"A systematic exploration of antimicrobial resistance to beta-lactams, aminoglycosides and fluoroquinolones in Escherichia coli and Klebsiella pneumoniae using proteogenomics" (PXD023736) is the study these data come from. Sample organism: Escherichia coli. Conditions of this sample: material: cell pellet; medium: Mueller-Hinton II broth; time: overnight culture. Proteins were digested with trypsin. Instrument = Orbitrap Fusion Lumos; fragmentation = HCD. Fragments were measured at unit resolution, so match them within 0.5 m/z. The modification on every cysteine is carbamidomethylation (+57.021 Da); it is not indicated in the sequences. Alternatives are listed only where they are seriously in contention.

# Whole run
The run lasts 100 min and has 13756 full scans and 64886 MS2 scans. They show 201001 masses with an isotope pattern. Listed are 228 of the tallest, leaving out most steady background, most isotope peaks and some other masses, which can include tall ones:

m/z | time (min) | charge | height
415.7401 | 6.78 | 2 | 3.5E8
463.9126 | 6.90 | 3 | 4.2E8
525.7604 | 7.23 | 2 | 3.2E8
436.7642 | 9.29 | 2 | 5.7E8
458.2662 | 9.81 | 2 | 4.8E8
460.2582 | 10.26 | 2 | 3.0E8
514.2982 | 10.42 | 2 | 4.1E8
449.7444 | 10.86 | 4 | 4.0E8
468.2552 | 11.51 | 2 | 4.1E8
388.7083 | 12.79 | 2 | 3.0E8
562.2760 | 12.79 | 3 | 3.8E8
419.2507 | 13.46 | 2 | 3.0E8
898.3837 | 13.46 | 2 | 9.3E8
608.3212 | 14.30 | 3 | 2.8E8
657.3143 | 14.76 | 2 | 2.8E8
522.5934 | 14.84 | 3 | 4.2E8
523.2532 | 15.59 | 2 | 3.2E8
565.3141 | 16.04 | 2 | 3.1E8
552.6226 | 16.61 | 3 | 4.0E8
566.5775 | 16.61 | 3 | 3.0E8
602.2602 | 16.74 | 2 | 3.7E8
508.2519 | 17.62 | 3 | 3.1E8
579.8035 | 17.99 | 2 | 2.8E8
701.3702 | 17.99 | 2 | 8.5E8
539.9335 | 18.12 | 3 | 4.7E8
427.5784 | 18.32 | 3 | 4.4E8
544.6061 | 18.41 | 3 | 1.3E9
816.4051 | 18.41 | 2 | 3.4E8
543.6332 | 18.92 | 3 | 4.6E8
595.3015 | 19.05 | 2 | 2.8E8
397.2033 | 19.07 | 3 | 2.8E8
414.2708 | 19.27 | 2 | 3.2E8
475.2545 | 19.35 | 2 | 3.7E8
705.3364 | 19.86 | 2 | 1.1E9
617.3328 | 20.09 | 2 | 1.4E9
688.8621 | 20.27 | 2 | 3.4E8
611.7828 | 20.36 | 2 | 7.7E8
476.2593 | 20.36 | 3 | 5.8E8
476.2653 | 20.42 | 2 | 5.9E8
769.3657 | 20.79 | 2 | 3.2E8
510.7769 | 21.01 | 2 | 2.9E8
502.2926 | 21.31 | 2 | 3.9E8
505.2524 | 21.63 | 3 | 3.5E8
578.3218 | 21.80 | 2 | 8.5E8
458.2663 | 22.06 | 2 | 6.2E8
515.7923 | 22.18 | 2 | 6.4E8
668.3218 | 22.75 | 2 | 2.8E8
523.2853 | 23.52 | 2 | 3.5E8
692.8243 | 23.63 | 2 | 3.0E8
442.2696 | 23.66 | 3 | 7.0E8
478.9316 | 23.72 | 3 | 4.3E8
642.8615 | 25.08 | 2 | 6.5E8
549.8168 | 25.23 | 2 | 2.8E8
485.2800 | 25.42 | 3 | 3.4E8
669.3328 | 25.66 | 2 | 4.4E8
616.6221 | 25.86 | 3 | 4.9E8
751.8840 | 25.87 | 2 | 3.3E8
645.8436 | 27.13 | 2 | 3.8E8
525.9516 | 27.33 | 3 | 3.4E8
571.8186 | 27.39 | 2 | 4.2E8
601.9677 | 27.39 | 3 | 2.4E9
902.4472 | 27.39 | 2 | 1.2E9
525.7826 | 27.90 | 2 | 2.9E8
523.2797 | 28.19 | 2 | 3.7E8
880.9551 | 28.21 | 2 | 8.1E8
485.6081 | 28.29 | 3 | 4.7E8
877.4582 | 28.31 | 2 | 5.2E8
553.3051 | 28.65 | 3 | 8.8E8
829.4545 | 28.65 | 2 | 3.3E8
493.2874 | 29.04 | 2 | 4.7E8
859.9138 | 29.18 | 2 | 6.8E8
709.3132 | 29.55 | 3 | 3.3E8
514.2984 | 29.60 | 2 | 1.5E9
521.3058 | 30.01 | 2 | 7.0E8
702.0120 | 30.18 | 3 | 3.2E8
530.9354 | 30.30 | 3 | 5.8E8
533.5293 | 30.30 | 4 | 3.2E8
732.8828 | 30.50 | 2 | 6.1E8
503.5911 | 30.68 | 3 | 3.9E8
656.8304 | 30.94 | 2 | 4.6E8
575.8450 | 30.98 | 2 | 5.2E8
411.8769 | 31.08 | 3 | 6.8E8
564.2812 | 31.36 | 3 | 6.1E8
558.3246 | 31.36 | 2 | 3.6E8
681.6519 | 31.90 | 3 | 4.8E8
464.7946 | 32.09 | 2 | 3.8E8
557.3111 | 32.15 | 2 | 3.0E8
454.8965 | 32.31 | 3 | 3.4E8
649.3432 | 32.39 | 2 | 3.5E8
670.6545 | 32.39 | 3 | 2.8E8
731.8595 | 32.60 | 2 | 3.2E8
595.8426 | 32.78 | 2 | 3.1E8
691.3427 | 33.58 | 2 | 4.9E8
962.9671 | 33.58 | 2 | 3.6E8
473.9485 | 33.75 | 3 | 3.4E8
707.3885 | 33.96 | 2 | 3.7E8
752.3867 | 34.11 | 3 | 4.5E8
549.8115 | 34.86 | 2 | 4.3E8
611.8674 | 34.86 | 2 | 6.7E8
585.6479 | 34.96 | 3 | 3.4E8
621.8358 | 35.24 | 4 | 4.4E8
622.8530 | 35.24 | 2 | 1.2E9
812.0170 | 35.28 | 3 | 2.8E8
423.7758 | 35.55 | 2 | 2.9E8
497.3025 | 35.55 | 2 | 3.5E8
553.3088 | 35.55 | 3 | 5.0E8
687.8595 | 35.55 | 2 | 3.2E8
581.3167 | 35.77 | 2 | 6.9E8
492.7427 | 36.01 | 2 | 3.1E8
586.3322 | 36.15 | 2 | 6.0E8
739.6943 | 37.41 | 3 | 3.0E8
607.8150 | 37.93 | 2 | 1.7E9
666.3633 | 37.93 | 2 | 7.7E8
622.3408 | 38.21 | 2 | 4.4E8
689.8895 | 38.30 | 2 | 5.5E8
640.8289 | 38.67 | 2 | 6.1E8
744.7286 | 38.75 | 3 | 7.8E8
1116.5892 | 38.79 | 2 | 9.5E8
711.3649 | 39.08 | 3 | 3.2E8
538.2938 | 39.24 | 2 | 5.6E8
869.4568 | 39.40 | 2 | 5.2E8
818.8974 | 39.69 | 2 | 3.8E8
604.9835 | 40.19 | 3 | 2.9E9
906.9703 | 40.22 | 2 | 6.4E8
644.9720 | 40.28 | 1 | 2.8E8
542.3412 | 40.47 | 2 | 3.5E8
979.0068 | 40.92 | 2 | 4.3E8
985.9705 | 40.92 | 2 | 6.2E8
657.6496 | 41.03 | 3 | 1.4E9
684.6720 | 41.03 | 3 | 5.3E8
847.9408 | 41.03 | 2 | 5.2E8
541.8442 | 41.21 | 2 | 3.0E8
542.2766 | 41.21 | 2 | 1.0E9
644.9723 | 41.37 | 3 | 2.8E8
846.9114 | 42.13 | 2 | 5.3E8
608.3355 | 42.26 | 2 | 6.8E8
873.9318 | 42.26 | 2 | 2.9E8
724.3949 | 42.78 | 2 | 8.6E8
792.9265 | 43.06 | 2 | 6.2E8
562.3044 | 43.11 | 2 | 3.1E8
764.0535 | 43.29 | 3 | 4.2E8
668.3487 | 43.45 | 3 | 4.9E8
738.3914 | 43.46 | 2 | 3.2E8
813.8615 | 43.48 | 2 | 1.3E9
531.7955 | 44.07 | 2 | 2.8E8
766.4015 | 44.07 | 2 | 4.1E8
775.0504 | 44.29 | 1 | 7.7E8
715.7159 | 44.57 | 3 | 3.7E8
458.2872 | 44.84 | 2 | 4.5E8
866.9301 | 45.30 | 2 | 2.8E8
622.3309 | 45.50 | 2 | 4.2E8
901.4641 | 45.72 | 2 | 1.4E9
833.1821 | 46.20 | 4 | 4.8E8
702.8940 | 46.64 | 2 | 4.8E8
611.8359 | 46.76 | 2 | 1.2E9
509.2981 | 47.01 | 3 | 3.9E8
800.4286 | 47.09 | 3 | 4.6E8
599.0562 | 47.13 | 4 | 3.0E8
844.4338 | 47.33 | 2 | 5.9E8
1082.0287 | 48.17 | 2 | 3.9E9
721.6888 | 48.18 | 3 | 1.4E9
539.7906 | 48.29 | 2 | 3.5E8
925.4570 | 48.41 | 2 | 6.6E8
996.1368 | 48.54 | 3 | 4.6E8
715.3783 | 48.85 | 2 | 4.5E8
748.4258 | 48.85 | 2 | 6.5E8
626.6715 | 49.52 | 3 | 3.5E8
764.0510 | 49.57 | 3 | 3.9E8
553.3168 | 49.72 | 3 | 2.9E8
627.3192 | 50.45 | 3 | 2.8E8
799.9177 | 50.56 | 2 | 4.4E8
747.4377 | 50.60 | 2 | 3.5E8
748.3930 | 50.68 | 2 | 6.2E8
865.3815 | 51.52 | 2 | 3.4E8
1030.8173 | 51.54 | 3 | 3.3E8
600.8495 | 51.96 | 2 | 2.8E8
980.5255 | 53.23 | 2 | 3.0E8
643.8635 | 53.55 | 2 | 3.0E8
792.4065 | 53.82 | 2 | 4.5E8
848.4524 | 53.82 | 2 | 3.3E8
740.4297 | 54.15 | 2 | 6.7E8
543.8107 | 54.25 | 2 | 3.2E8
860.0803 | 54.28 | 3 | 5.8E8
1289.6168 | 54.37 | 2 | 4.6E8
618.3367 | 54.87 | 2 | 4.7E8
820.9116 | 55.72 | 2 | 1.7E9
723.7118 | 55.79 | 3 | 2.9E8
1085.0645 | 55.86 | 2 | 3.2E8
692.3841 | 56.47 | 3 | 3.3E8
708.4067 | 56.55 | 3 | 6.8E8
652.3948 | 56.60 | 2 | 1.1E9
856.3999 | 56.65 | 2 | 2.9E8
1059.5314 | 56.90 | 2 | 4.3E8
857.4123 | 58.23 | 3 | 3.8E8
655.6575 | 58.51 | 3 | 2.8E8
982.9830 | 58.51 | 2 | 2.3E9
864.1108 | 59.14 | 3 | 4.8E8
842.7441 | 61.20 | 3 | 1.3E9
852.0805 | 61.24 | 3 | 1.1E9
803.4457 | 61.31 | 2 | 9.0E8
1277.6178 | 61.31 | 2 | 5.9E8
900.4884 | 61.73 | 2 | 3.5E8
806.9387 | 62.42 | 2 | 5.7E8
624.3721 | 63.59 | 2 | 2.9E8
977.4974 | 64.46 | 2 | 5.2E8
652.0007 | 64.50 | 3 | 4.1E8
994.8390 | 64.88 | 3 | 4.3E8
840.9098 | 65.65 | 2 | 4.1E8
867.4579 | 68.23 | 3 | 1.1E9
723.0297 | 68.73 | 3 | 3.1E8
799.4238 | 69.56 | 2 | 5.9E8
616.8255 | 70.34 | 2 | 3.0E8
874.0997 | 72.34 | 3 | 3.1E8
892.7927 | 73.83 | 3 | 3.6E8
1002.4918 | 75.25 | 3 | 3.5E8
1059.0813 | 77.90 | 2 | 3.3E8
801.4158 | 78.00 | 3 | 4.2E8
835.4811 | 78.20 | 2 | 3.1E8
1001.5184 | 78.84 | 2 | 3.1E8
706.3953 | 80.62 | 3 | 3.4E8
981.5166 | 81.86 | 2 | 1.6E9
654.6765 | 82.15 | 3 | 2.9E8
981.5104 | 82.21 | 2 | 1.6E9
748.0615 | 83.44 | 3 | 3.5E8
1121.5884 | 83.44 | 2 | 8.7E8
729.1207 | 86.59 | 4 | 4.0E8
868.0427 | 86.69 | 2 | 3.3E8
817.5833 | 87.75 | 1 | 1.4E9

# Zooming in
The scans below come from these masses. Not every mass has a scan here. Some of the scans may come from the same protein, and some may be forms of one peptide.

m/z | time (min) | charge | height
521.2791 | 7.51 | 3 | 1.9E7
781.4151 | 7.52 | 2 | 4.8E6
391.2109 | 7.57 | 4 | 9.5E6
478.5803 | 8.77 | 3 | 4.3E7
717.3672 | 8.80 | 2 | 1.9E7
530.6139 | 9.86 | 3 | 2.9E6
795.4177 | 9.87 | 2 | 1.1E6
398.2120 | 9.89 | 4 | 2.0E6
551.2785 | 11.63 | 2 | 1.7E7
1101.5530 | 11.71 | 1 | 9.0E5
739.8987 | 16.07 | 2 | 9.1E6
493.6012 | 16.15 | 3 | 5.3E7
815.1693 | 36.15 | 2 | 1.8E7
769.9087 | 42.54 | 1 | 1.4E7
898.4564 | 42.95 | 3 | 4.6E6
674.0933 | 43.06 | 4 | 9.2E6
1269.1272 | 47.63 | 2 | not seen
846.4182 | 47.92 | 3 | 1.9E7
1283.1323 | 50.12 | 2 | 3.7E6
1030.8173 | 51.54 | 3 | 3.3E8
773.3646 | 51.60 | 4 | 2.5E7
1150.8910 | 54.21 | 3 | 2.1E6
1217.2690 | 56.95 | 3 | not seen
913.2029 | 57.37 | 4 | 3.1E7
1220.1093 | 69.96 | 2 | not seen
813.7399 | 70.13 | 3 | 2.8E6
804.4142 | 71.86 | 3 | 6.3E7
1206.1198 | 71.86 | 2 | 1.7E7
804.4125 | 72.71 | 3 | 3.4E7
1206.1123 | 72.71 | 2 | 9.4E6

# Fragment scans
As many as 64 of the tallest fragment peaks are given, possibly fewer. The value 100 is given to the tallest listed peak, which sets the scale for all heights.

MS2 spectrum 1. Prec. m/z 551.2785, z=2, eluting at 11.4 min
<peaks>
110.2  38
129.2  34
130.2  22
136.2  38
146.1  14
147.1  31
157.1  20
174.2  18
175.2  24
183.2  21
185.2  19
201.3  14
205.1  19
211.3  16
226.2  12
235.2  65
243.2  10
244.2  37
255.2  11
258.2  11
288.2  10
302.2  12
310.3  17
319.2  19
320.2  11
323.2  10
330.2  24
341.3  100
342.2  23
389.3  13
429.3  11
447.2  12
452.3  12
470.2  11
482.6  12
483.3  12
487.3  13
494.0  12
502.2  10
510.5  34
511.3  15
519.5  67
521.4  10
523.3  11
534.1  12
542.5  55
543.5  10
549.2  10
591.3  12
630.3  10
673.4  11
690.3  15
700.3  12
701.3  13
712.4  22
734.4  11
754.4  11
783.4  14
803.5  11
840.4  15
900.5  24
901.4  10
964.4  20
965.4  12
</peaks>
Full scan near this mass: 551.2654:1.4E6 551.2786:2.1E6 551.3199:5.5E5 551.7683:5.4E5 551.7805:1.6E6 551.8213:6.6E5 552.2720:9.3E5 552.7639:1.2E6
Peptide call: HPLVM[+15.9949]GNW[+3.9949]K
Reliability: 90%
Protein: Triosephosphate isomerase (tpiA, P0A860)
Ion assignments: y(1) (147.1); y(6) (754.4); y(8) (964.4); b(2) (235.2); b(4) (447.2); y(1)-H2O (129.2); y(2)-H2O (319.2); b(3)-H2O (330.2); b(4)-H2O (429.3); precursor-H2O^2 (542.5); y(8) M+1 (965.4)

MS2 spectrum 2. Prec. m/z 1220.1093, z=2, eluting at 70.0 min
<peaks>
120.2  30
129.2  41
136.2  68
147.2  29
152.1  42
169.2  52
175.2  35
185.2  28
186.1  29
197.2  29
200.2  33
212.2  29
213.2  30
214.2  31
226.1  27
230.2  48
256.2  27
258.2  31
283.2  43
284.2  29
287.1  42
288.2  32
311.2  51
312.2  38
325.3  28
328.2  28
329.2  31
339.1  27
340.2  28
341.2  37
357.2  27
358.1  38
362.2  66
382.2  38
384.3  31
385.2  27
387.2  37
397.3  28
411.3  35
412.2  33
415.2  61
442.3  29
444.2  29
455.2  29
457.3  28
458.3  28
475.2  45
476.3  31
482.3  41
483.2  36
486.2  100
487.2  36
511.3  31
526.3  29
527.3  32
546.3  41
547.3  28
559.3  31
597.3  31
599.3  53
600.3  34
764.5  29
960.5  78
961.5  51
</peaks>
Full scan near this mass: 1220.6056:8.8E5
Peptide call: TQGAAAFEGAVIAYEPVW[+31.9898]AIGTGK
Reliability: 40%
Protein: Triosephosphate isomerase (tpiA, P0A860), if the peptide is right
Ion assignments: y(1) (147.2); y(4) (362.2); y(5) (475.2); y(6) (546.3); y(7) (764.5); y(9) (960.5); b(2) (230.2); b(3) (287.1); b(4) (358.1); y(2)-H2O (186.1); y(5)-H2O (457.3); y(5)-NH3 (458.3); b(2)-H2O (212.2); b(2)-NH3 (213.2); b(4)-H2O (340.2); b(6)-H2O (482.3); F immonium (120.2); Y immonium (136.2); y(9) M+1 (961.5)

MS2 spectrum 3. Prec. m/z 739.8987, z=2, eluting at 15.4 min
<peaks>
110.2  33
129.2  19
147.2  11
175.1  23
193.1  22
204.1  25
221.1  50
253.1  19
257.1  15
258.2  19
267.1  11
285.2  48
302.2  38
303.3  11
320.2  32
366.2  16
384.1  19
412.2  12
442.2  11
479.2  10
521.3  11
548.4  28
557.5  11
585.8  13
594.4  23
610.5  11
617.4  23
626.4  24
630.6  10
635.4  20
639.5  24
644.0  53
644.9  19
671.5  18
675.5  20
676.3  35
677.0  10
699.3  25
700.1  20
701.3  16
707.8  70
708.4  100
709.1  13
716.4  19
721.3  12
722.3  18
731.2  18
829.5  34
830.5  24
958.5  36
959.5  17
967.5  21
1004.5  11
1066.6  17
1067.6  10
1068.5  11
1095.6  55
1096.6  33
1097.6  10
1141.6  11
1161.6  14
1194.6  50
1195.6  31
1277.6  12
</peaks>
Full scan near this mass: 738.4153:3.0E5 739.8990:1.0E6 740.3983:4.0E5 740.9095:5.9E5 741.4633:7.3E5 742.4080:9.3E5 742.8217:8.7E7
Peptide call: HM[+15.9949]VHELVSNLRK
Reliability: 99%
Protein: Triosephosphate isomerase (tpiA, P0A860)
Ion assignments: y(1) (147.2); y(5) (617.4); y(6) (716.4); y(7) (829.5); y(8) (958.5); y(9) (1095.6); y(9)^2 (548.4); y(10) (1194.6); y(11)^2 (671.5); b(3) (384.1); b(4) (521.3); b(2)-H2O (267.1); b(3)-H2O (366.2); a(2) (257.1); b(2) or y(2)-H2O (285.2); y(8) M+1 (959.5); y(9) M+1 (1096.6); y(10) M+1 (1195.6)

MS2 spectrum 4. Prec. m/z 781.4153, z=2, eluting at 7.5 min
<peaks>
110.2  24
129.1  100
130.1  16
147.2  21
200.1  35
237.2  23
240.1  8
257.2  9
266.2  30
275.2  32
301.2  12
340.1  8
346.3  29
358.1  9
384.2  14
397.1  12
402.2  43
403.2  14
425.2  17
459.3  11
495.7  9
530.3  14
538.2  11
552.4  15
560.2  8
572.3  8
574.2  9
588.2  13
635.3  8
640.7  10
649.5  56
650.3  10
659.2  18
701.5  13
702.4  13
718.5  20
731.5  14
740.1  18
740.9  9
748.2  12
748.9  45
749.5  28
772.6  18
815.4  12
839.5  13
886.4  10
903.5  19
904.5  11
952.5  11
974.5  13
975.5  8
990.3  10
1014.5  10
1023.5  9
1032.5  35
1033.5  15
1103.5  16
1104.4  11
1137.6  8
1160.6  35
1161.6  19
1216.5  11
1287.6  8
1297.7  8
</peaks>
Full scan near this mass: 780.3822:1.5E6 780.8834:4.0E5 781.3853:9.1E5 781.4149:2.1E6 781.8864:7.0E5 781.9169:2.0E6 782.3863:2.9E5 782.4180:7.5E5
Peptide call: TYHKESDELIAKK
Reliability: 99%
Protein: Triosephosphate isomerase (tpiA, P0A860)
Ion assignments: y(1) (147.2); y(2) (275.2); y(3) (346.3); y(4) (459.3); y(5) (572.3); y(6) (701.5); y(8) (903.5); y(9) (1032.5); y(10) (1160.6); y(11) (1297.7); y(11)^2 (649.5); b(3) (402.2); b(4) (530.3); b(5) (659.2); b(8) (990.3); b(8)^2 (495.7); b(9) (1103.5); b(9)^2 (552.4); b(10) (1216.5); b(11) (1287.6); y(1)-H2O (129.1); y(2)-H2O (257.2); y(9)-H2O (1014.5); b(3)-H2O (384.2); a(2) (237.2); precursor-H2O^2 (772.6); H immonium (110.2); b(3) M+1 (403.2); y(8) M+1 (904.5); y(9) M+1 (1033.5); b(9) M+1 (1104.4); y(10) M+1 (1161.6)

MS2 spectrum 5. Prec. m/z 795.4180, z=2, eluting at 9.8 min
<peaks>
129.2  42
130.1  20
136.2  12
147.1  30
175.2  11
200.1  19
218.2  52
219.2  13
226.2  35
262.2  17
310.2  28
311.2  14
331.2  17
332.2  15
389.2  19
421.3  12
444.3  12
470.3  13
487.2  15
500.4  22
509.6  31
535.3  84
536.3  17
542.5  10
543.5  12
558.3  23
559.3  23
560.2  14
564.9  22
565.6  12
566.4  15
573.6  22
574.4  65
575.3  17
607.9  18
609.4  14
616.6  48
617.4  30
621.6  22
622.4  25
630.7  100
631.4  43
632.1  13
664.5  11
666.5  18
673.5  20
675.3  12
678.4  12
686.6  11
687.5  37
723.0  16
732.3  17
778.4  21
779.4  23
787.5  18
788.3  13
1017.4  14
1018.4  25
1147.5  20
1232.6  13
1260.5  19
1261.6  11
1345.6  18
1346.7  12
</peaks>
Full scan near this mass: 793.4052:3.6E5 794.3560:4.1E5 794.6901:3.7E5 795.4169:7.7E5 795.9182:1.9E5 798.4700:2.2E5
Peptide call: RTYHKESDELIAK
Reliability: 99%
Protein: Triosephosphate isomerase (tpiA, P0A860)
Ion assignments: y(1) (147.1); y(2) (218.2); y(3) (331.2); y(4) (444.3); y(5) (573.6); b(3) (421.3); b(4) (558.3); b(5) (686.6); b(8) (1017.4); b(8)^2 (509.6); b(10)^2 (630.7); y(2)-H2O (200.1); a(1) (129.2); Y immonium (136.2)

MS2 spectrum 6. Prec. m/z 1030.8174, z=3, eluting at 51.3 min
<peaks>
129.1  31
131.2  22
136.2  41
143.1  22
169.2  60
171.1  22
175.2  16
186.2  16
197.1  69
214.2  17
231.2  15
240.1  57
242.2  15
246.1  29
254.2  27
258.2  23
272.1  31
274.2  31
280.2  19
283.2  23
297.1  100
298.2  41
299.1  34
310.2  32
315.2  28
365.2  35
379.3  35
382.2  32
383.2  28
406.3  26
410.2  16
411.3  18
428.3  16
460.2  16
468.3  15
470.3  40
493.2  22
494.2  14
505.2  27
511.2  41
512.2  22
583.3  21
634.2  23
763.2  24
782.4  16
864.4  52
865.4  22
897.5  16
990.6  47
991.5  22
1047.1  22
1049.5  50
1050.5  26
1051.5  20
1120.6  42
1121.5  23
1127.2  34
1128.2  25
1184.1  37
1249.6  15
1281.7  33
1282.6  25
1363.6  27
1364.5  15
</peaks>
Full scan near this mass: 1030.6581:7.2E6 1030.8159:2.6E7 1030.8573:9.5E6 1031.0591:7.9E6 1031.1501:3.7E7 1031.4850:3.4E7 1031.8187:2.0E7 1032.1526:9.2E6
Peptide call: EQGLTPVLCIGETEAENEAGKTEEVCAR
Reliability: 99%
Protein: Triosephosphate isomerase (tpiA, P0A860)
Ion assignments: y(1) (175.2); y(2) (246.1); y(3) (406.3); y(4) (505.2); y(5) (634.2); y(6) (763.2); y(6)^2 (382.2); y(7) (864.4); y(9) (1049.5); y(10) (1120.6); y(11) (1249.6); y(12) (1363.6); y(14)^2 (782.4); y(16)^2 (897.5); y(18)^2 (990.6); y(19)^2 (1047.1); y(20)^2 (1127.2); y(23)^2 (1281.7); b(2) (258.2); b(3) (315.2); b(4) (428.3); b(2)-H2O (240.1); b(3)-H2O (297.1); b(4)-H2O (410.2); b(4)-NH3 (411.3); b(5)-H2O (511.2); y(7) M+1 (865.4); y(9) M+1 (1050.5); y(10) M+1 (1121.5); y(12) M+1 (1364.5)

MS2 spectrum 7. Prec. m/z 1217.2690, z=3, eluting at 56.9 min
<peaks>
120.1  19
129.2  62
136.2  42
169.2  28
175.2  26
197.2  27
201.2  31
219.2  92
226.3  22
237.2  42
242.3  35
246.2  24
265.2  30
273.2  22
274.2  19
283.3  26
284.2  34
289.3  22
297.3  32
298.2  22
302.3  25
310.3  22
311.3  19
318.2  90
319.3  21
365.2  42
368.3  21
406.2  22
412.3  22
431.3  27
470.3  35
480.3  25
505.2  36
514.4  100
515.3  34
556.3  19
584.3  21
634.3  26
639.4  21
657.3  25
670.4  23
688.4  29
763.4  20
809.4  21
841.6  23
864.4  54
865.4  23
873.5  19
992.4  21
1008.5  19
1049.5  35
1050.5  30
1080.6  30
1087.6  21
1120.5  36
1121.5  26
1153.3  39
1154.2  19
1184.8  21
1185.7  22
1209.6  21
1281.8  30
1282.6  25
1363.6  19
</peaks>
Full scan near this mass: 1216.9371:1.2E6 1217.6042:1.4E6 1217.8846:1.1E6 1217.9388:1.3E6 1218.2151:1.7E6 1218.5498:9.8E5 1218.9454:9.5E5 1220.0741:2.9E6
Peptide call: FAVLKEQGLTPVLCIGETEAENEAGKTEEVCAR at M+1
Reliability: 90%
Protein: Triosephosphate isomerase (tpiA, P0A860)
Ion assignments: y(1) (175.2); y(2) (246.2); y(3) (406.2); y(4) (505.2); y(5) (634.3); y(6) (763.4); y(7) (864.4); y(8) (992.4); y(9) (1049.5); y(10) (1120.5); y(12) (1363.6); y(23)^2 (1281.8); b(2) (219.2); b(3) (318.2); b(4) (431.3); b(6) (688.4); b(8) (873.5); b(10) (1087.6); b(11) (1184.8); b(2)-H2O (201.2); b(6)-H2O (670.4); F immonium (120.1); y(7) M+1 (865.4); y(10) M+1 (1121.5)

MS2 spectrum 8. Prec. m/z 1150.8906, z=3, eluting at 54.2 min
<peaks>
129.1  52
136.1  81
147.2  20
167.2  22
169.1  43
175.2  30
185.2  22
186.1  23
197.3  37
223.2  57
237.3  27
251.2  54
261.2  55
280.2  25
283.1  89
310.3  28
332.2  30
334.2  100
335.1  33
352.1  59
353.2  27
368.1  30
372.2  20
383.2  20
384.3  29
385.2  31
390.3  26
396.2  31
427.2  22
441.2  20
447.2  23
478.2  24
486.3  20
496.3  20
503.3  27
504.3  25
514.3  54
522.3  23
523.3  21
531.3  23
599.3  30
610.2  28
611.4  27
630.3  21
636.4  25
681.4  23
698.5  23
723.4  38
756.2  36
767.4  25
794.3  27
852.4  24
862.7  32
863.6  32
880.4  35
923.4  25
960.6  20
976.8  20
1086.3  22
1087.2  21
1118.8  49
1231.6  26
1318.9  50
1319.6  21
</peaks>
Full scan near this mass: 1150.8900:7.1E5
Peptide call: REAEGSHIM[+15.9949]LGAQNVDLNLSGAFTGETSAAM[+15.9949]LK
Reliability: 90%
Protein: Triosephosphate isomerase (tpiA, P0A860)
Ion assignments: y(1) (147.2); y(4) (478.2); y(6) (636.4); y(9) (923.4); b(4) (486.3); b(6) (630.3); b(7) (767.4); b(7)^2 (384.3); b(8) (880.4); b(9)^2 (514.3); b(11)^2 (599.3); b(14)^2 (756.2); b(18)^2 (976.8); y(5)-H2O (531.3); a(8) (852.4); a(1) or y(1)-H2O (129.1); b(25)^3 or b(16)^2 (862.7)

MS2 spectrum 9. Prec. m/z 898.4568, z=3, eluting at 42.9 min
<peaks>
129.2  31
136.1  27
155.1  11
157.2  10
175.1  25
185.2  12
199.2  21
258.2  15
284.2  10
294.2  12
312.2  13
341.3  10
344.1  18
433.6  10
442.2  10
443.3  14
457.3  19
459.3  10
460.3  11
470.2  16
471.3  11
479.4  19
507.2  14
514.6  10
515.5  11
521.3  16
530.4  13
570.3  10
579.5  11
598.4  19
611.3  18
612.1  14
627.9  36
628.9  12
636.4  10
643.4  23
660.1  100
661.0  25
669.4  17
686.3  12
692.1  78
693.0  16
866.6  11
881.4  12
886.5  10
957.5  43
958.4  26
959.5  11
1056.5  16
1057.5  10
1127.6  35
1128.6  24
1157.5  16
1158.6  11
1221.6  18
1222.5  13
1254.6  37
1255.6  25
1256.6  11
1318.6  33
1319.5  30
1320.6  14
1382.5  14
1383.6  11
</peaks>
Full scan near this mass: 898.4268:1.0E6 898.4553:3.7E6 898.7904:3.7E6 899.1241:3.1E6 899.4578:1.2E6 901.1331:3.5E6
Peptide call: KELAGVAGCAVAIAPPEM[+15.9949]YIDM[+15.9949]AKR
Reliability: 99%
Protein: Triosephosphate isomerase (tpiA, P0A860)
Ion assignments: y(1) (175.1); y(4) (521.3); y(5) (636.4); y(8)^2 (530.4); y(10)^2 (643.4); y(11) (1382.5); y(11)^2 (692.1); b(2) (258.2); b(4) (442.2); b(6) (598.4); b(7) (669.4); b(9) (886.5); b(10) (957.5); b(10)^2 (479.4); b(11) (1056.5); b(12) (1127.6); y(1)-H2O (157.2); Y immonium (136.1); b(10) M+1 (958.4); b(11) M+1 (1057.5); b(12) M+1 (1128.6); y(11) M+1 (1383.6)

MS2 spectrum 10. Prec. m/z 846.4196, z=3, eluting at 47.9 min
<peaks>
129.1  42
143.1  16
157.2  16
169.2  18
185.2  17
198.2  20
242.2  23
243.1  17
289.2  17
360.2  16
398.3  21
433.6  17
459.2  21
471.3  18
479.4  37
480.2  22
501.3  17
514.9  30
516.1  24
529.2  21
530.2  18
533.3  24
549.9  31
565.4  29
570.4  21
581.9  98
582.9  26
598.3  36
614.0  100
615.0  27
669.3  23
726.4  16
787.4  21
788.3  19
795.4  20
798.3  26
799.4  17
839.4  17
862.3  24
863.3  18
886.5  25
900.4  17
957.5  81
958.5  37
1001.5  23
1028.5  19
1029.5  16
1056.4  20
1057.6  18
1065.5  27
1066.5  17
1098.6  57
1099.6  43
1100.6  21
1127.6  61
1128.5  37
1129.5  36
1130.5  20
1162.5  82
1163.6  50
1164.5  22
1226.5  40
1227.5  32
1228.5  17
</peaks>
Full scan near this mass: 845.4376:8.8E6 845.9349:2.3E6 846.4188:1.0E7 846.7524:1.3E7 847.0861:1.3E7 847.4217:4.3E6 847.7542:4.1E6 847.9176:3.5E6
Against scan 9, the neutral mass is about 156.11 Da lighter. Shared peaks include scan 9's b(6), b(7), b(9), b(10), b(10)^2, b(11) and b(12). Shifted by that mass, divided by the ion's charge: that scan's y(5) to 480.2 (y(4) here), y(10)^2 to 565.4 (y(9)^2 here), y(11) to 1226.5 (y(10) here), y(11)^2 to 614.0 (y(10)^2 here).
Peptide call: KELAGVAGCAVAIAPPEM[+15.9949]YIDM[+15.9949]AK
Reliability: 90%
Protein: Triosephosphate isomerase (tpiA, P0A860)
Ion assignments: y(4) (480.2); y(9) (1129.5); y(9)^2 (565.4); y(10) (1226.5); y(10)^2 (614.0); b(6) (598.3); b(7) (669.3); b(8) (726.4); b(9) (886.5); b(10) (957.5); b(10)^2 (479.4); b(11) (1056.4); b(12) (1127.6); y(1)-H2O (129.1); a(5) (471.3); a(6) (570.4); b(10) M+1 (958.5); b(12) M+1 (1128.5); y(9) M+1 (1130.5); y(10) M+1 (1227.5)

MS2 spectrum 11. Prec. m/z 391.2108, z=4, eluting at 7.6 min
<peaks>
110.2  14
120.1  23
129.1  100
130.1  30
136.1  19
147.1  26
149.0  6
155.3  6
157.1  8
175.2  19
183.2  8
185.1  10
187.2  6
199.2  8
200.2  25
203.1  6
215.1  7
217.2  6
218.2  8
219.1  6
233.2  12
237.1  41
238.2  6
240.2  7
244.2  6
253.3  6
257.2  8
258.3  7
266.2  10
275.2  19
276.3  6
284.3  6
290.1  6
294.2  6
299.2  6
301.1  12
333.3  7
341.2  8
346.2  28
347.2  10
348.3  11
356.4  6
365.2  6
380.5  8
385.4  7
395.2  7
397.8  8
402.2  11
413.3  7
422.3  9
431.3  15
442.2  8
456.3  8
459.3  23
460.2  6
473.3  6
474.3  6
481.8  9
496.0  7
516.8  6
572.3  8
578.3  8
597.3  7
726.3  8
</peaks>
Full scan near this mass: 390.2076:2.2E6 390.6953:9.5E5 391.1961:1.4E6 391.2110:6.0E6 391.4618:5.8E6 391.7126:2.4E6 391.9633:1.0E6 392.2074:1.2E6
Same neutral mass as scan 4, at another charge and at about the same time. The peaks in common include scan 4's b(3), y(1), y(2), y(3) and y(4).
Peptide call: TYHKESDELIAKK
Reliability: 99%
Protein: Triosephosphate isomerase (tpiA, P0A860)
Ion assignments: y(1) (147.1); y(2) (275.2); y(3) (346.2); y(4) (459.3); y(9)^2 (516.8); b(3) (402.2); b(7)^2 (431.3); y(1)-H2O (129.1); y(2)-H2O (257.2); b(7)-H2O^2 (422.3); a(2) (237.1); Y immonium (136.1); y(4) M+1 (460.2)

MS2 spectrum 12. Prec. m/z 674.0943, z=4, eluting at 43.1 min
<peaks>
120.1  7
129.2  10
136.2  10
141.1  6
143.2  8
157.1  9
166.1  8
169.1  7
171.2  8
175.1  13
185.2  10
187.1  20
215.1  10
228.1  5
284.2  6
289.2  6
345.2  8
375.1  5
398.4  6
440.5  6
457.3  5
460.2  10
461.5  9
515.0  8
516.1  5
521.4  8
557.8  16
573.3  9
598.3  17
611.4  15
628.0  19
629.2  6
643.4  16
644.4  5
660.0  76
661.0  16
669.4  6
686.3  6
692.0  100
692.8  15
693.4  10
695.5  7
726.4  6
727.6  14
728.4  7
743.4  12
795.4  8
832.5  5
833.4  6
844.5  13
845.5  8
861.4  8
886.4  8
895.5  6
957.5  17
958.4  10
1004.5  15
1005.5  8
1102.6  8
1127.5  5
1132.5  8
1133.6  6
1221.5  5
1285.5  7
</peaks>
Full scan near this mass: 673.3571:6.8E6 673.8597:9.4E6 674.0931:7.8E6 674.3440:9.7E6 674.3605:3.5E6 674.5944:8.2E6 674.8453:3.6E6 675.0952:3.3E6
Same neutral mass as scan 9, in a different charge state and at about the same time. Shared peaks include scan 9's b(7), b(9), b(10), b(12), y(1), y(4), y(10)^2 and y(11)^2.
Peptide call: KELAGVAGCAVAIAPPEM[+15.9949]YIDM[+15.9949]AKR
Reliability: 99%
Protein: Triosephosphate isomerase (tpiA, P0A860)
Ion assignments: y(1) (175.1); y(4) (521.4); y(6)^2 (375.1); y(10) (1285.5); y(10)^2 (643.4); y(11)^2 (692.0); y(12)^2 (727.6); b(6) (598.3); b(7) (669.4); b(8) (726.4); b(9) (886.4); b(10) (957.5); b(12) (1127.5); y(1)-H2O (157.1); Y immonium (136.2); b(10) M+1 (958.4)

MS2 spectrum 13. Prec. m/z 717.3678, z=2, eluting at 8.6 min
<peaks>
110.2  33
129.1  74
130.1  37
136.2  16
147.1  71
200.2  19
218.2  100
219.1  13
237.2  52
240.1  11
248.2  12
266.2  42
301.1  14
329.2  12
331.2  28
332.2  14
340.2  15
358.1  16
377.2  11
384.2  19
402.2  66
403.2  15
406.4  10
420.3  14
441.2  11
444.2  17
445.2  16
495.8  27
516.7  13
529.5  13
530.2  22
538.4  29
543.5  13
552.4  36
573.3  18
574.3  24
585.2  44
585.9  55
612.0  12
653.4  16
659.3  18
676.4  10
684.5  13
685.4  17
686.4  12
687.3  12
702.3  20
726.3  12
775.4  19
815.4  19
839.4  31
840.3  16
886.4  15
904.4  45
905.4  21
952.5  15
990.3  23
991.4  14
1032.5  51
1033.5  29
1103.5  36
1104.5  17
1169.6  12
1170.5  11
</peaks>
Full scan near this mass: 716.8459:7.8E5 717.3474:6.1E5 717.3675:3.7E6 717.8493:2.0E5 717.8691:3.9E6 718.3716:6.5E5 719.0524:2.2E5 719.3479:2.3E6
Against scan 11, this peptide measures about 128.09 Da lighter. Recurring here: scan 11's b(3) and y(1). Shifted by that mass: scan 11's y(3) to 218.2 (y(2) here), y(4) to 331.2 (y(3) here).
Peptide call: TYHKESDELIAK
Reliability: 99%
Protein: Triosephosphate isomerase (tpiA, P0A860)
Ion assignments: y(1) (147.1); y(2) (218.2); y(3) (331.2); y(4) (444.2); y(5) (573.3); y(7) (775.4); y(8) (904.4); y(9) (1032.5); y(9)^2 (516.7); y(10) (1169.6); y(10)^2 (585.2); b(3) (402.2); b(4) (530.2); b(5) (659.3); b(8) (990.3); b(8)^2 (495.8); b(9) (1103.5); b(9)^2 (552.4); y(1)-H2O (129.1); y(2)-H2O (200.2); y(8)-H2O (886.4); b(3)-H2O (384.2); a(2) (237.2); H immonium (110.2); b(3) M+1 (403.2); y(8) M+1 (905.4); b(8) M+1 (991.4); y(9) M+1 (1033.5); b(9) M+1 (1104.5)

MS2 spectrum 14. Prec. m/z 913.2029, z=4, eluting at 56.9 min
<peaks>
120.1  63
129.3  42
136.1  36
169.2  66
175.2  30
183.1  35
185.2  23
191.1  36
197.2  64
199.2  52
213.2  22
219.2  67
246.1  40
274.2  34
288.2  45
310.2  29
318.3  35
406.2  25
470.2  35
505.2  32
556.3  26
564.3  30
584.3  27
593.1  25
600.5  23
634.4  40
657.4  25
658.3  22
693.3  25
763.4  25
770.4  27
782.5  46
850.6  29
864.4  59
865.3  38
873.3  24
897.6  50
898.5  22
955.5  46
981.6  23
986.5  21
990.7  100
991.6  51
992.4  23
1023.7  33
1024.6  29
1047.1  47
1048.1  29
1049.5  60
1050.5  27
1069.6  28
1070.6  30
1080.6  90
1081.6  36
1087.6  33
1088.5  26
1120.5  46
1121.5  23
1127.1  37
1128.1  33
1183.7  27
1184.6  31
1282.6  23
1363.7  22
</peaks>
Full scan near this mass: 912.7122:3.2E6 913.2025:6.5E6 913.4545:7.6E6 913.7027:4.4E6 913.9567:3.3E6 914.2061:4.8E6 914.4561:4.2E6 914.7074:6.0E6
Peptide call: FAVLKEQGLTPVLCIGETEAENEAGKTEEVCAR at M+1
Reliability: 90%
Protein: Triosephosphate isomerase (tpiA, P0A860)
Ion assignments: y(1) (175.2); y(2) (246.1); y(3) (406.2); y(4) (505.2); y(5) (634.4); y(6) (763.4); y(7) (864.4); y(8) (992.4); y(9) (1049.5); y(10) (1120.5); y(12) (1363.7); y(14)^2 (782.5); y(16)^2 (897.6); y(18)^2 (990.7); y(19)^2 (1047.1); y(20)^2 (1127.1); y(21)^2 (1183.7); b(2) (219.2); b(3) (318.3); b(8) (873.3); b(9) (986.5); b(10) (1087.6); b(11) (1184.6); b(11)^2 (593.1); y(18)-H2O^2 (981.6); b(10)-H2O (1069.6); a(2) (191.1); F immonium (120.1); y(7) M+1 (865.3); y(9) M+1 (1050.5); b(10) M+1 (1088.5); y(10) M+1 (1121.5)

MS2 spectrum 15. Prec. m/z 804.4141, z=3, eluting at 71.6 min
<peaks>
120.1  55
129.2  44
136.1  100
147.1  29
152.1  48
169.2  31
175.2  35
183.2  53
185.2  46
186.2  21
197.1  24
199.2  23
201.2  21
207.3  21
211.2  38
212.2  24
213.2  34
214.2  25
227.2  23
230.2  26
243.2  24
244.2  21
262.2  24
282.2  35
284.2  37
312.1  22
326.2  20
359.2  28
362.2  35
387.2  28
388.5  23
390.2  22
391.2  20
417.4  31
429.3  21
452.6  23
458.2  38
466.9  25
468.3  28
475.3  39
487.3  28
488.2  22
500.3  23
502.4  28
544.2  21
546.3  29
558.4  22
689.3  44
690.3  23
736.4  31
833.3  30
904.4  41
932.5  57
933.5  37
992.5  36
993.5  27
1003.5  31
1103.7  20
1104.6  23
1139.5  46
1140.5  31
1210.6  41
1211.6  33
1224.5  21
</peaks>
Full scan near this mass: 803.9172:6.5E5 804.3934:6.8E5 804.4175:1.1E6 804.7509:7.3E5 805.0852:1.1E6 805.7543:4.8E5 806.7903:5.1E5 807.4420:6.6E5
Peptide call: TQGAAAFEGAVIAYEPVW[+3.9949]AIGTGK
Reliability: 90%
Protein: Triosephosphate isomerase (tpiA, P0A860)
Ion assignments: y(1) (147.1); y(4) (362.2); y(5) (475.3); y(6) (546.3); y(7) (736.4); y(9) (932.5); y(9)^2 (466.9); y(11) (1224.5); y(19)^2 (992.5); b(2) (230.2); b(5) (429.3); b(6) (500.3); b(9) (833.3); b(10) (904.4); b(11) (1003.5); b(11)^2 (502.4); b(22)^2 (1104.6); y(1)-H2O (129.2); F immonium (120.1); Y immonium (136.1)

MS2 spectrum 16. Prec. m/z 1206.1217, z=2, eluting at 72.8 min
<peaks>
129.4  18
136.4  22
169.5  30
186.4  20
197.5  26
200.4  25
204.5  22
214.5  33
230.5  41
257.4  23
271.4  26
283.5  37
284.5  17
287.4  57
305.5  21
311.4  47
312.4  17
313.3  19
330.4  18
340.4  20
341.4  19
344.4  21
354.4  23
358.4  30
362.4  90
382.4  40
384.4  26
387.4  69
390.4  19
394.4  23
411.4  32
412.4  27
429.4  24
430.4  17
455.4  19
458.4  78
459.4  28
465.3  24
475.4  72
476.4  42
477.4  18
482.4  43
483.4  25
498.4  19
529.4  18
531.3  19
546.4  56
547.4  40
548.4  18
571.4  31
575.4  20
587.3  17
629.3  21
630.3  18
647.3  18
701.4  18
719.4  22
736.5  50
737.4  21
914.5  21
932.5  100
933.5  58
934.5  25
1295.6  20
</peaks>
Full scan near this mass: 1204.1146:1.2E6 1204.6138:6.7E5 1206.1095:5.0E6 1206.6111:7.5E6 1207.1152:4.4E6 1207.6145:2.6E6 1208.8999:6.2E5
The same neutral mass as scan 15, in a different charge state. Shared peaks include scan 15's b(2), b(5), y(4), y(5), y(6), y(7) and y(9).
Peptide call: TQGAAAFEGAVIAYEPVW[+3.9949]AIGTGK
Reliability: 90%
Protein: Triosephosphate isomerase (tpiA, P0A860)
Ion assignments: y(2) (204.5); y(3) (305.5); y(4) (362.4); y(5) (475.4); y(6) (546.4); y(7) (736.5); y(9) (932.5); y(12) (1295.6); b(2) (230.5); b(3) (287.4); b(4) (358.4); b(5) (429.4); b(7) (647.3); y(2)-H2O (186.4); y(4)-H2O (344.4); y(6)-NH3 (529.4); y(7)-NH3 (719.4); b(4)-H2O (340.4); b(5)-H2O (411.4); b(6)-H2O (482.4); b(7)-H2O (629.3); a(4) (330.4); Y immonium (136.4); y(7) M+1 (737.4); y(9) M+1 (933.5)

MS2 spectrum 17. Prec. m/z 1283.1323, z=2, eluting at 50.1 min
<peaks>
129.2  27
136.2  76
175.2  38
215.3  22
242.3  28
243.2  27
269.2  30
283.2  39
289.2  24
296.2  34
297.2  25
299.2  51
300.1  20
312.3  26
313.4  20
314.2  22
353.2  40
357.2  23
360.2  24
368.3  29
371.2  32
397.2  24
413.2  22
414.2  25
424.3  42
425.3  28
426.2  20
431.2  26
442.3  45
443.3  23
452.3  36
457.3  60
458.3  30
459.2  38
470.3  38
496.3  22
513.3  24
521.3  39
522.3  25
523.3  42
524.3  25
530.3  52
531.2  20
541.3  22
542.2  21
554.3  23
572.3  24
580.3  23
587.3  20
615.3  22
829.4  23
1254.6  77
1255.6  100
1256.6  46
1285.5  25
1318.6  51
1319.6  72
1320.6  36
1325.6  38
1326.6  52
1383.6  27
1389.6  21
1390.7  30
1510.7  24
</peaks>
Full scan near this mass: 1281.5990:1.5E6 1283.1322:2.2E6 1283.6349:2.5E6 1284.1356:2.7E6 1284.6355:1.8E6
Compared with scan 12, the neutral mass is about 128.10 Da lighter. Recurring here: scan 12's y(1), y(4) and y(10). Shifted by that mass: scan 12's b(6) to 470.3 (b(5) here), b(7) to 541.3 (b(6) here), b(10) to 829.4 (b(9) here).
Peptide call: ELAGVAGCAVAIAPPEM[+15.9949]YIDM[+15.9949]AKR
Reliability: 90%
Protein: Triosephosphate isomerase (tpiA, P0A860)
Ion assignments: y(1) (175.2); y(4) (521.3); y(10) (1285.5); b(3) (314.2); b(4) (371.2); b(5) (470.3); b(6) (541.3); b(9) (829.4); y(3)-NH3 (357.2); b(3)-H2O (296.2); b(4)-H2O (353.2); b(5)-H2O (452.3); b(6)-H2O (523.3); b(7)-H2O (580.3); a(2) (215.3); a(5) (442.3); a(6) (513.3); Y immonium (136.2)

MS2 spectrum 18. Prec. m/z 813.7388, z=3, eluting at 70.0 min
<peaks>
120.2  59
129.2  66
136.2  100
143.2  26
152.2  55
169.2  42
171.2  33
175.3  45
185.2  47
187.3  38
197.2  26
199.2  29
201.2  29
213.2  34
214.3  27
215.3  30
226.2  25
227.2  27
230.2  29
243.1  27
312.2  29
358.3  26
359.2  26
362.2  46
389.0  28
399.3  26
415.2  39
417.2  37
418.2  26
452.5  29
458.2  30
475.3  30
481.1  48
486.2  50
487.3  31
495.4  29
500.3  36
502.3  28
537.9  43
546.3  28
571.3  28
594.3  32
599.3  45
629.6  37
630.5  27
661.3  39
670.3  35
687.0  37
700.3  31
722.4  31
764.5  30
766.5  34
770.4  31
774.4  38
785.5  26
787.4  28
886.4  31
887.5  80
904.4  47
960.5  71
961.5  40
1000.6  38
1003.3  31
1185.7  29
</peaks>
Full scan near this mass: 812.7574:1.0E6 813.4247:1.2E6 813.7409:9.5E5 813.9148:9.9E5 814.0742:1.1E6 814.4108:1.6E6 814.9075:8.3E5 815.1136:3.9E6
Peptide call: TQGAAAFEGAVIAYEPVW[+31.9898]AIGTGK
Reliability: 40%
Protein: Triosephosphate isomerase (tpiA, P0A860), if the peptide is right
Ion assignments: y(4) (362.2); y(5) (475.3); y(6) (546.3); y(7) (764.5); y(9) (960.5); b(2) (230.2); b(4) (358.3); b(5)^2 (215.3); b(6) (500.3); b(10) (904.4); b(11)^2 (502.3); b(13)^2 (594.3); y(5)-NH3 (458.2); F immonium (120.2); Y immonium (136.2); y(9) M+1 (961.5)

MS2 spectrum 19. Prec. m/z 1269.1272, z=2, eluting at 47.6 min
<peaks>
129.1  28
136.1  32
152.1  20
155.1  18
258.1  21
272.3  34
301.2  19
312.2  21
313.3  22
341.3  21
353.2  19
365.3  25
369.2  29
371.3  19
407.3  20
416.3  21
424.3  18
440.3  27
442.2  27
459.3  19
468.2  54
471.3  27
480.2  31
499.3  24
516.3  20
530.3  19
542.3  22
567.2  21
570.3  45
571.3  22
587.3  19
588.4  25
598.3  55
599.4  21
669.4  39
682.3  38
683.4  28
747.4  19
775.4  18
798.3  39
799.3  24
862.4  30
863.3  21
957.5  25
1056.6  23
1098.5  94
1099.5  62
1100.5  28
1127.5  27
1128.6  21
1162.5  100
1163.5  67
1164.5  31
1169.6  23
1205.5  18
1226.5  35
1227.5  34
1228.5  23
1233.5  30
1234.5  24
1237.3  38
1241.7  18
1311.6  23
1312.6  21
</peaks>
Same neutral mass as scan 10, at another charge and at about the same time. Shared peaks include scan 10's b(6), b(7), b(10), b(11), b(12), y(4) and y(10).
Peptide call: KELAGVAGCAVAIAPPEM[+15.9949]YIDM[+15.9949]AK
Reliability: 99%
Protein: Triosephosphate isomerase (tpiA, P0A860)
Ion assignments: y(3) (365.3); y(4) (480.2); y(10) (1226.5); b(2) (258.1); b(3) (371.3); b(4) (442.2); b(5) (499.3); b(6) (598.3); b(7) (669.4); b(10) (957.5); b(11) (1056.6); b(12) (1127.5); b(14) (1311.6); y(1)-H2O (129.1); b(3)-H2O (353.2); b(4)-H2O (424.3); a(5) (471.3); a(6) (570.3); Y immonium (136.1); b(6) M+1 (599.4); b(12) M+1 (1128.6); b(14) M+1 (1312.6)

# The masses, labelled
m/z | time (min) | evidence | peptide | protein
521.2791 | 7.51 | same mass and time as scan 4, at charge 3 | TYHKESDELIAKK | tpiA
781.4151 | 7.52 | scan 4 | TYHKESDELIAKK | tpiA
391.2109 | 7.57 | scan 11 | TYHKESDELIAKK | tpiA
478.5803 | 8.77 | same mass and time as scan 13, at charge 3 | TYHKESDELIAK | tpiA
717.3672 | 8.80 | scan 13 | TYHKESDELIAK | tpiA
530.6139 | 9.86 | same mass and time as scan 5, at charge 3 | RTYHKESDELIAK | tpiA
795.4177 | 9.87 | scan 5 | RTYHKESDELIAK | tpiA
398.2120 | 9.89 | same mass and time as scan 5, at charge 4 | RTYHKESDELIAK | tpiA
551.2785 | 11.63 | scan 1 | HPLVM[+15.9949]GNW[+3.9949]K | tpiA
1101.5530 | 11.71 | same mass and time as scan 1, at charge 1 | HPLVM[+15.9949]GNW[+3.9949]K | tpiA
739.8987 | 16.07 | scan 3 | HM[+15.9949]VHELVSNLRK | tpiA
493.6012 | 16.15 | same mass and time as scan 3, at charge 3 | HM[+15.9949]VHELVSNLRK | tpiA
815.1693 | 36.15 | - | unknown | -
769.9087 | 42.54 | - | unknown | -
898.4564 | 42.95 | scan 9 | KELAGVAGCAVAIAPPEM[+15.9949]YIDM[+15.9949]AKR | tpiA
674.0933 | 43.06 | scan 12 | KELAGVAGCAVAIAPPEM[+15.9949]YIDM[+15.9949]AKR | tpiA
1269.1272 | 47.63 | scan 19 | KELAGVAGCAVAIAPPEM[+15.9949]YIDM[+15.9949]AK | tpiA
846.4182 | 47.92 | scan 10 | KELAGVAGCAVAIAPPEM[+15.9949]YIDM[+15.9949]AK | tpiA
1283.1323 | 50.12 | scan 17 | ELAGVAGCAVAIAPPEM[+15.9949]YIDM[+15.9949]AKR | tpiA
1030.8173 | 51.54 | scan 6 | EQGLTPVLCIGETEAENEAGKTEEVCAR | tpiA
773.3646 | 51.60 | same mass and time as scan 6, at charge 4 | EQGLTPVLCIGETEAENEAGKTEEVCAR | tpiA
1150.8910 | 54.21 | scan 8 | REAEGSHIM[+15.9949]LGAQNVDLNLSGAFTGETSAAM[+15.9949]LK | tpiA
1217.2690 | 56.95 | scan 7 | FAVLKEQGLTPVLCIGETEAENEAGKTEEVCAR at M+1 | tpiA
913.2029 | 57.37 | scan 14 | FAVLKEQGLTPVLCIGETEAENEAGKTEEVCAR at M+1 | tpiA
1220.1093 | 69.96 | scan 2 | TQGAAAFEGAVIAYEPVW[+31.9898]AIGTGK (only a guess) | tpiA, if the peptide is right
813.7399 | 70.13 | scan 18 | TQGAAAFEGAVIAYEPVW[+31.9898]AIGTGK (only a guess) | tpiA, if the peptide is right
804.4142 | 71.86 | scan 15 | TQGAAAFEGAVIAYEPVW[+3.9949]AIGTGK | tpiA
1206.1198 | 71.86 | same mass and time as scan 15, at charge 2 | TQGAAAFEGAVIAYEPVW[+3.9949]AIGTGK | tpiA
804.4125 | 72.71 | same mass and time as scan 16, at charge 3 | TQGAAAFEGAVIAYEPVW[+3.9949]AIGTGK | tpiA
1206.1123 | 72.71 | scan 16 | TQGAAAFEGAVIAYEPVW[+3.9949]AIGTGK | tpiA

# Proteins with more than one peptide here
- Scans 1, 3, 4, 5, 6, 7, 8, 9, 10, 11, 12, 13, 14, 15, 16, 17 and 19: 12 peptides of Triosephosphate isomerase (tpiA, P0A860). These scans cover residues 3-11, 17-84, 99-145 and 153-176 of its 255 residues. Scans 2 and 18 may belong here too.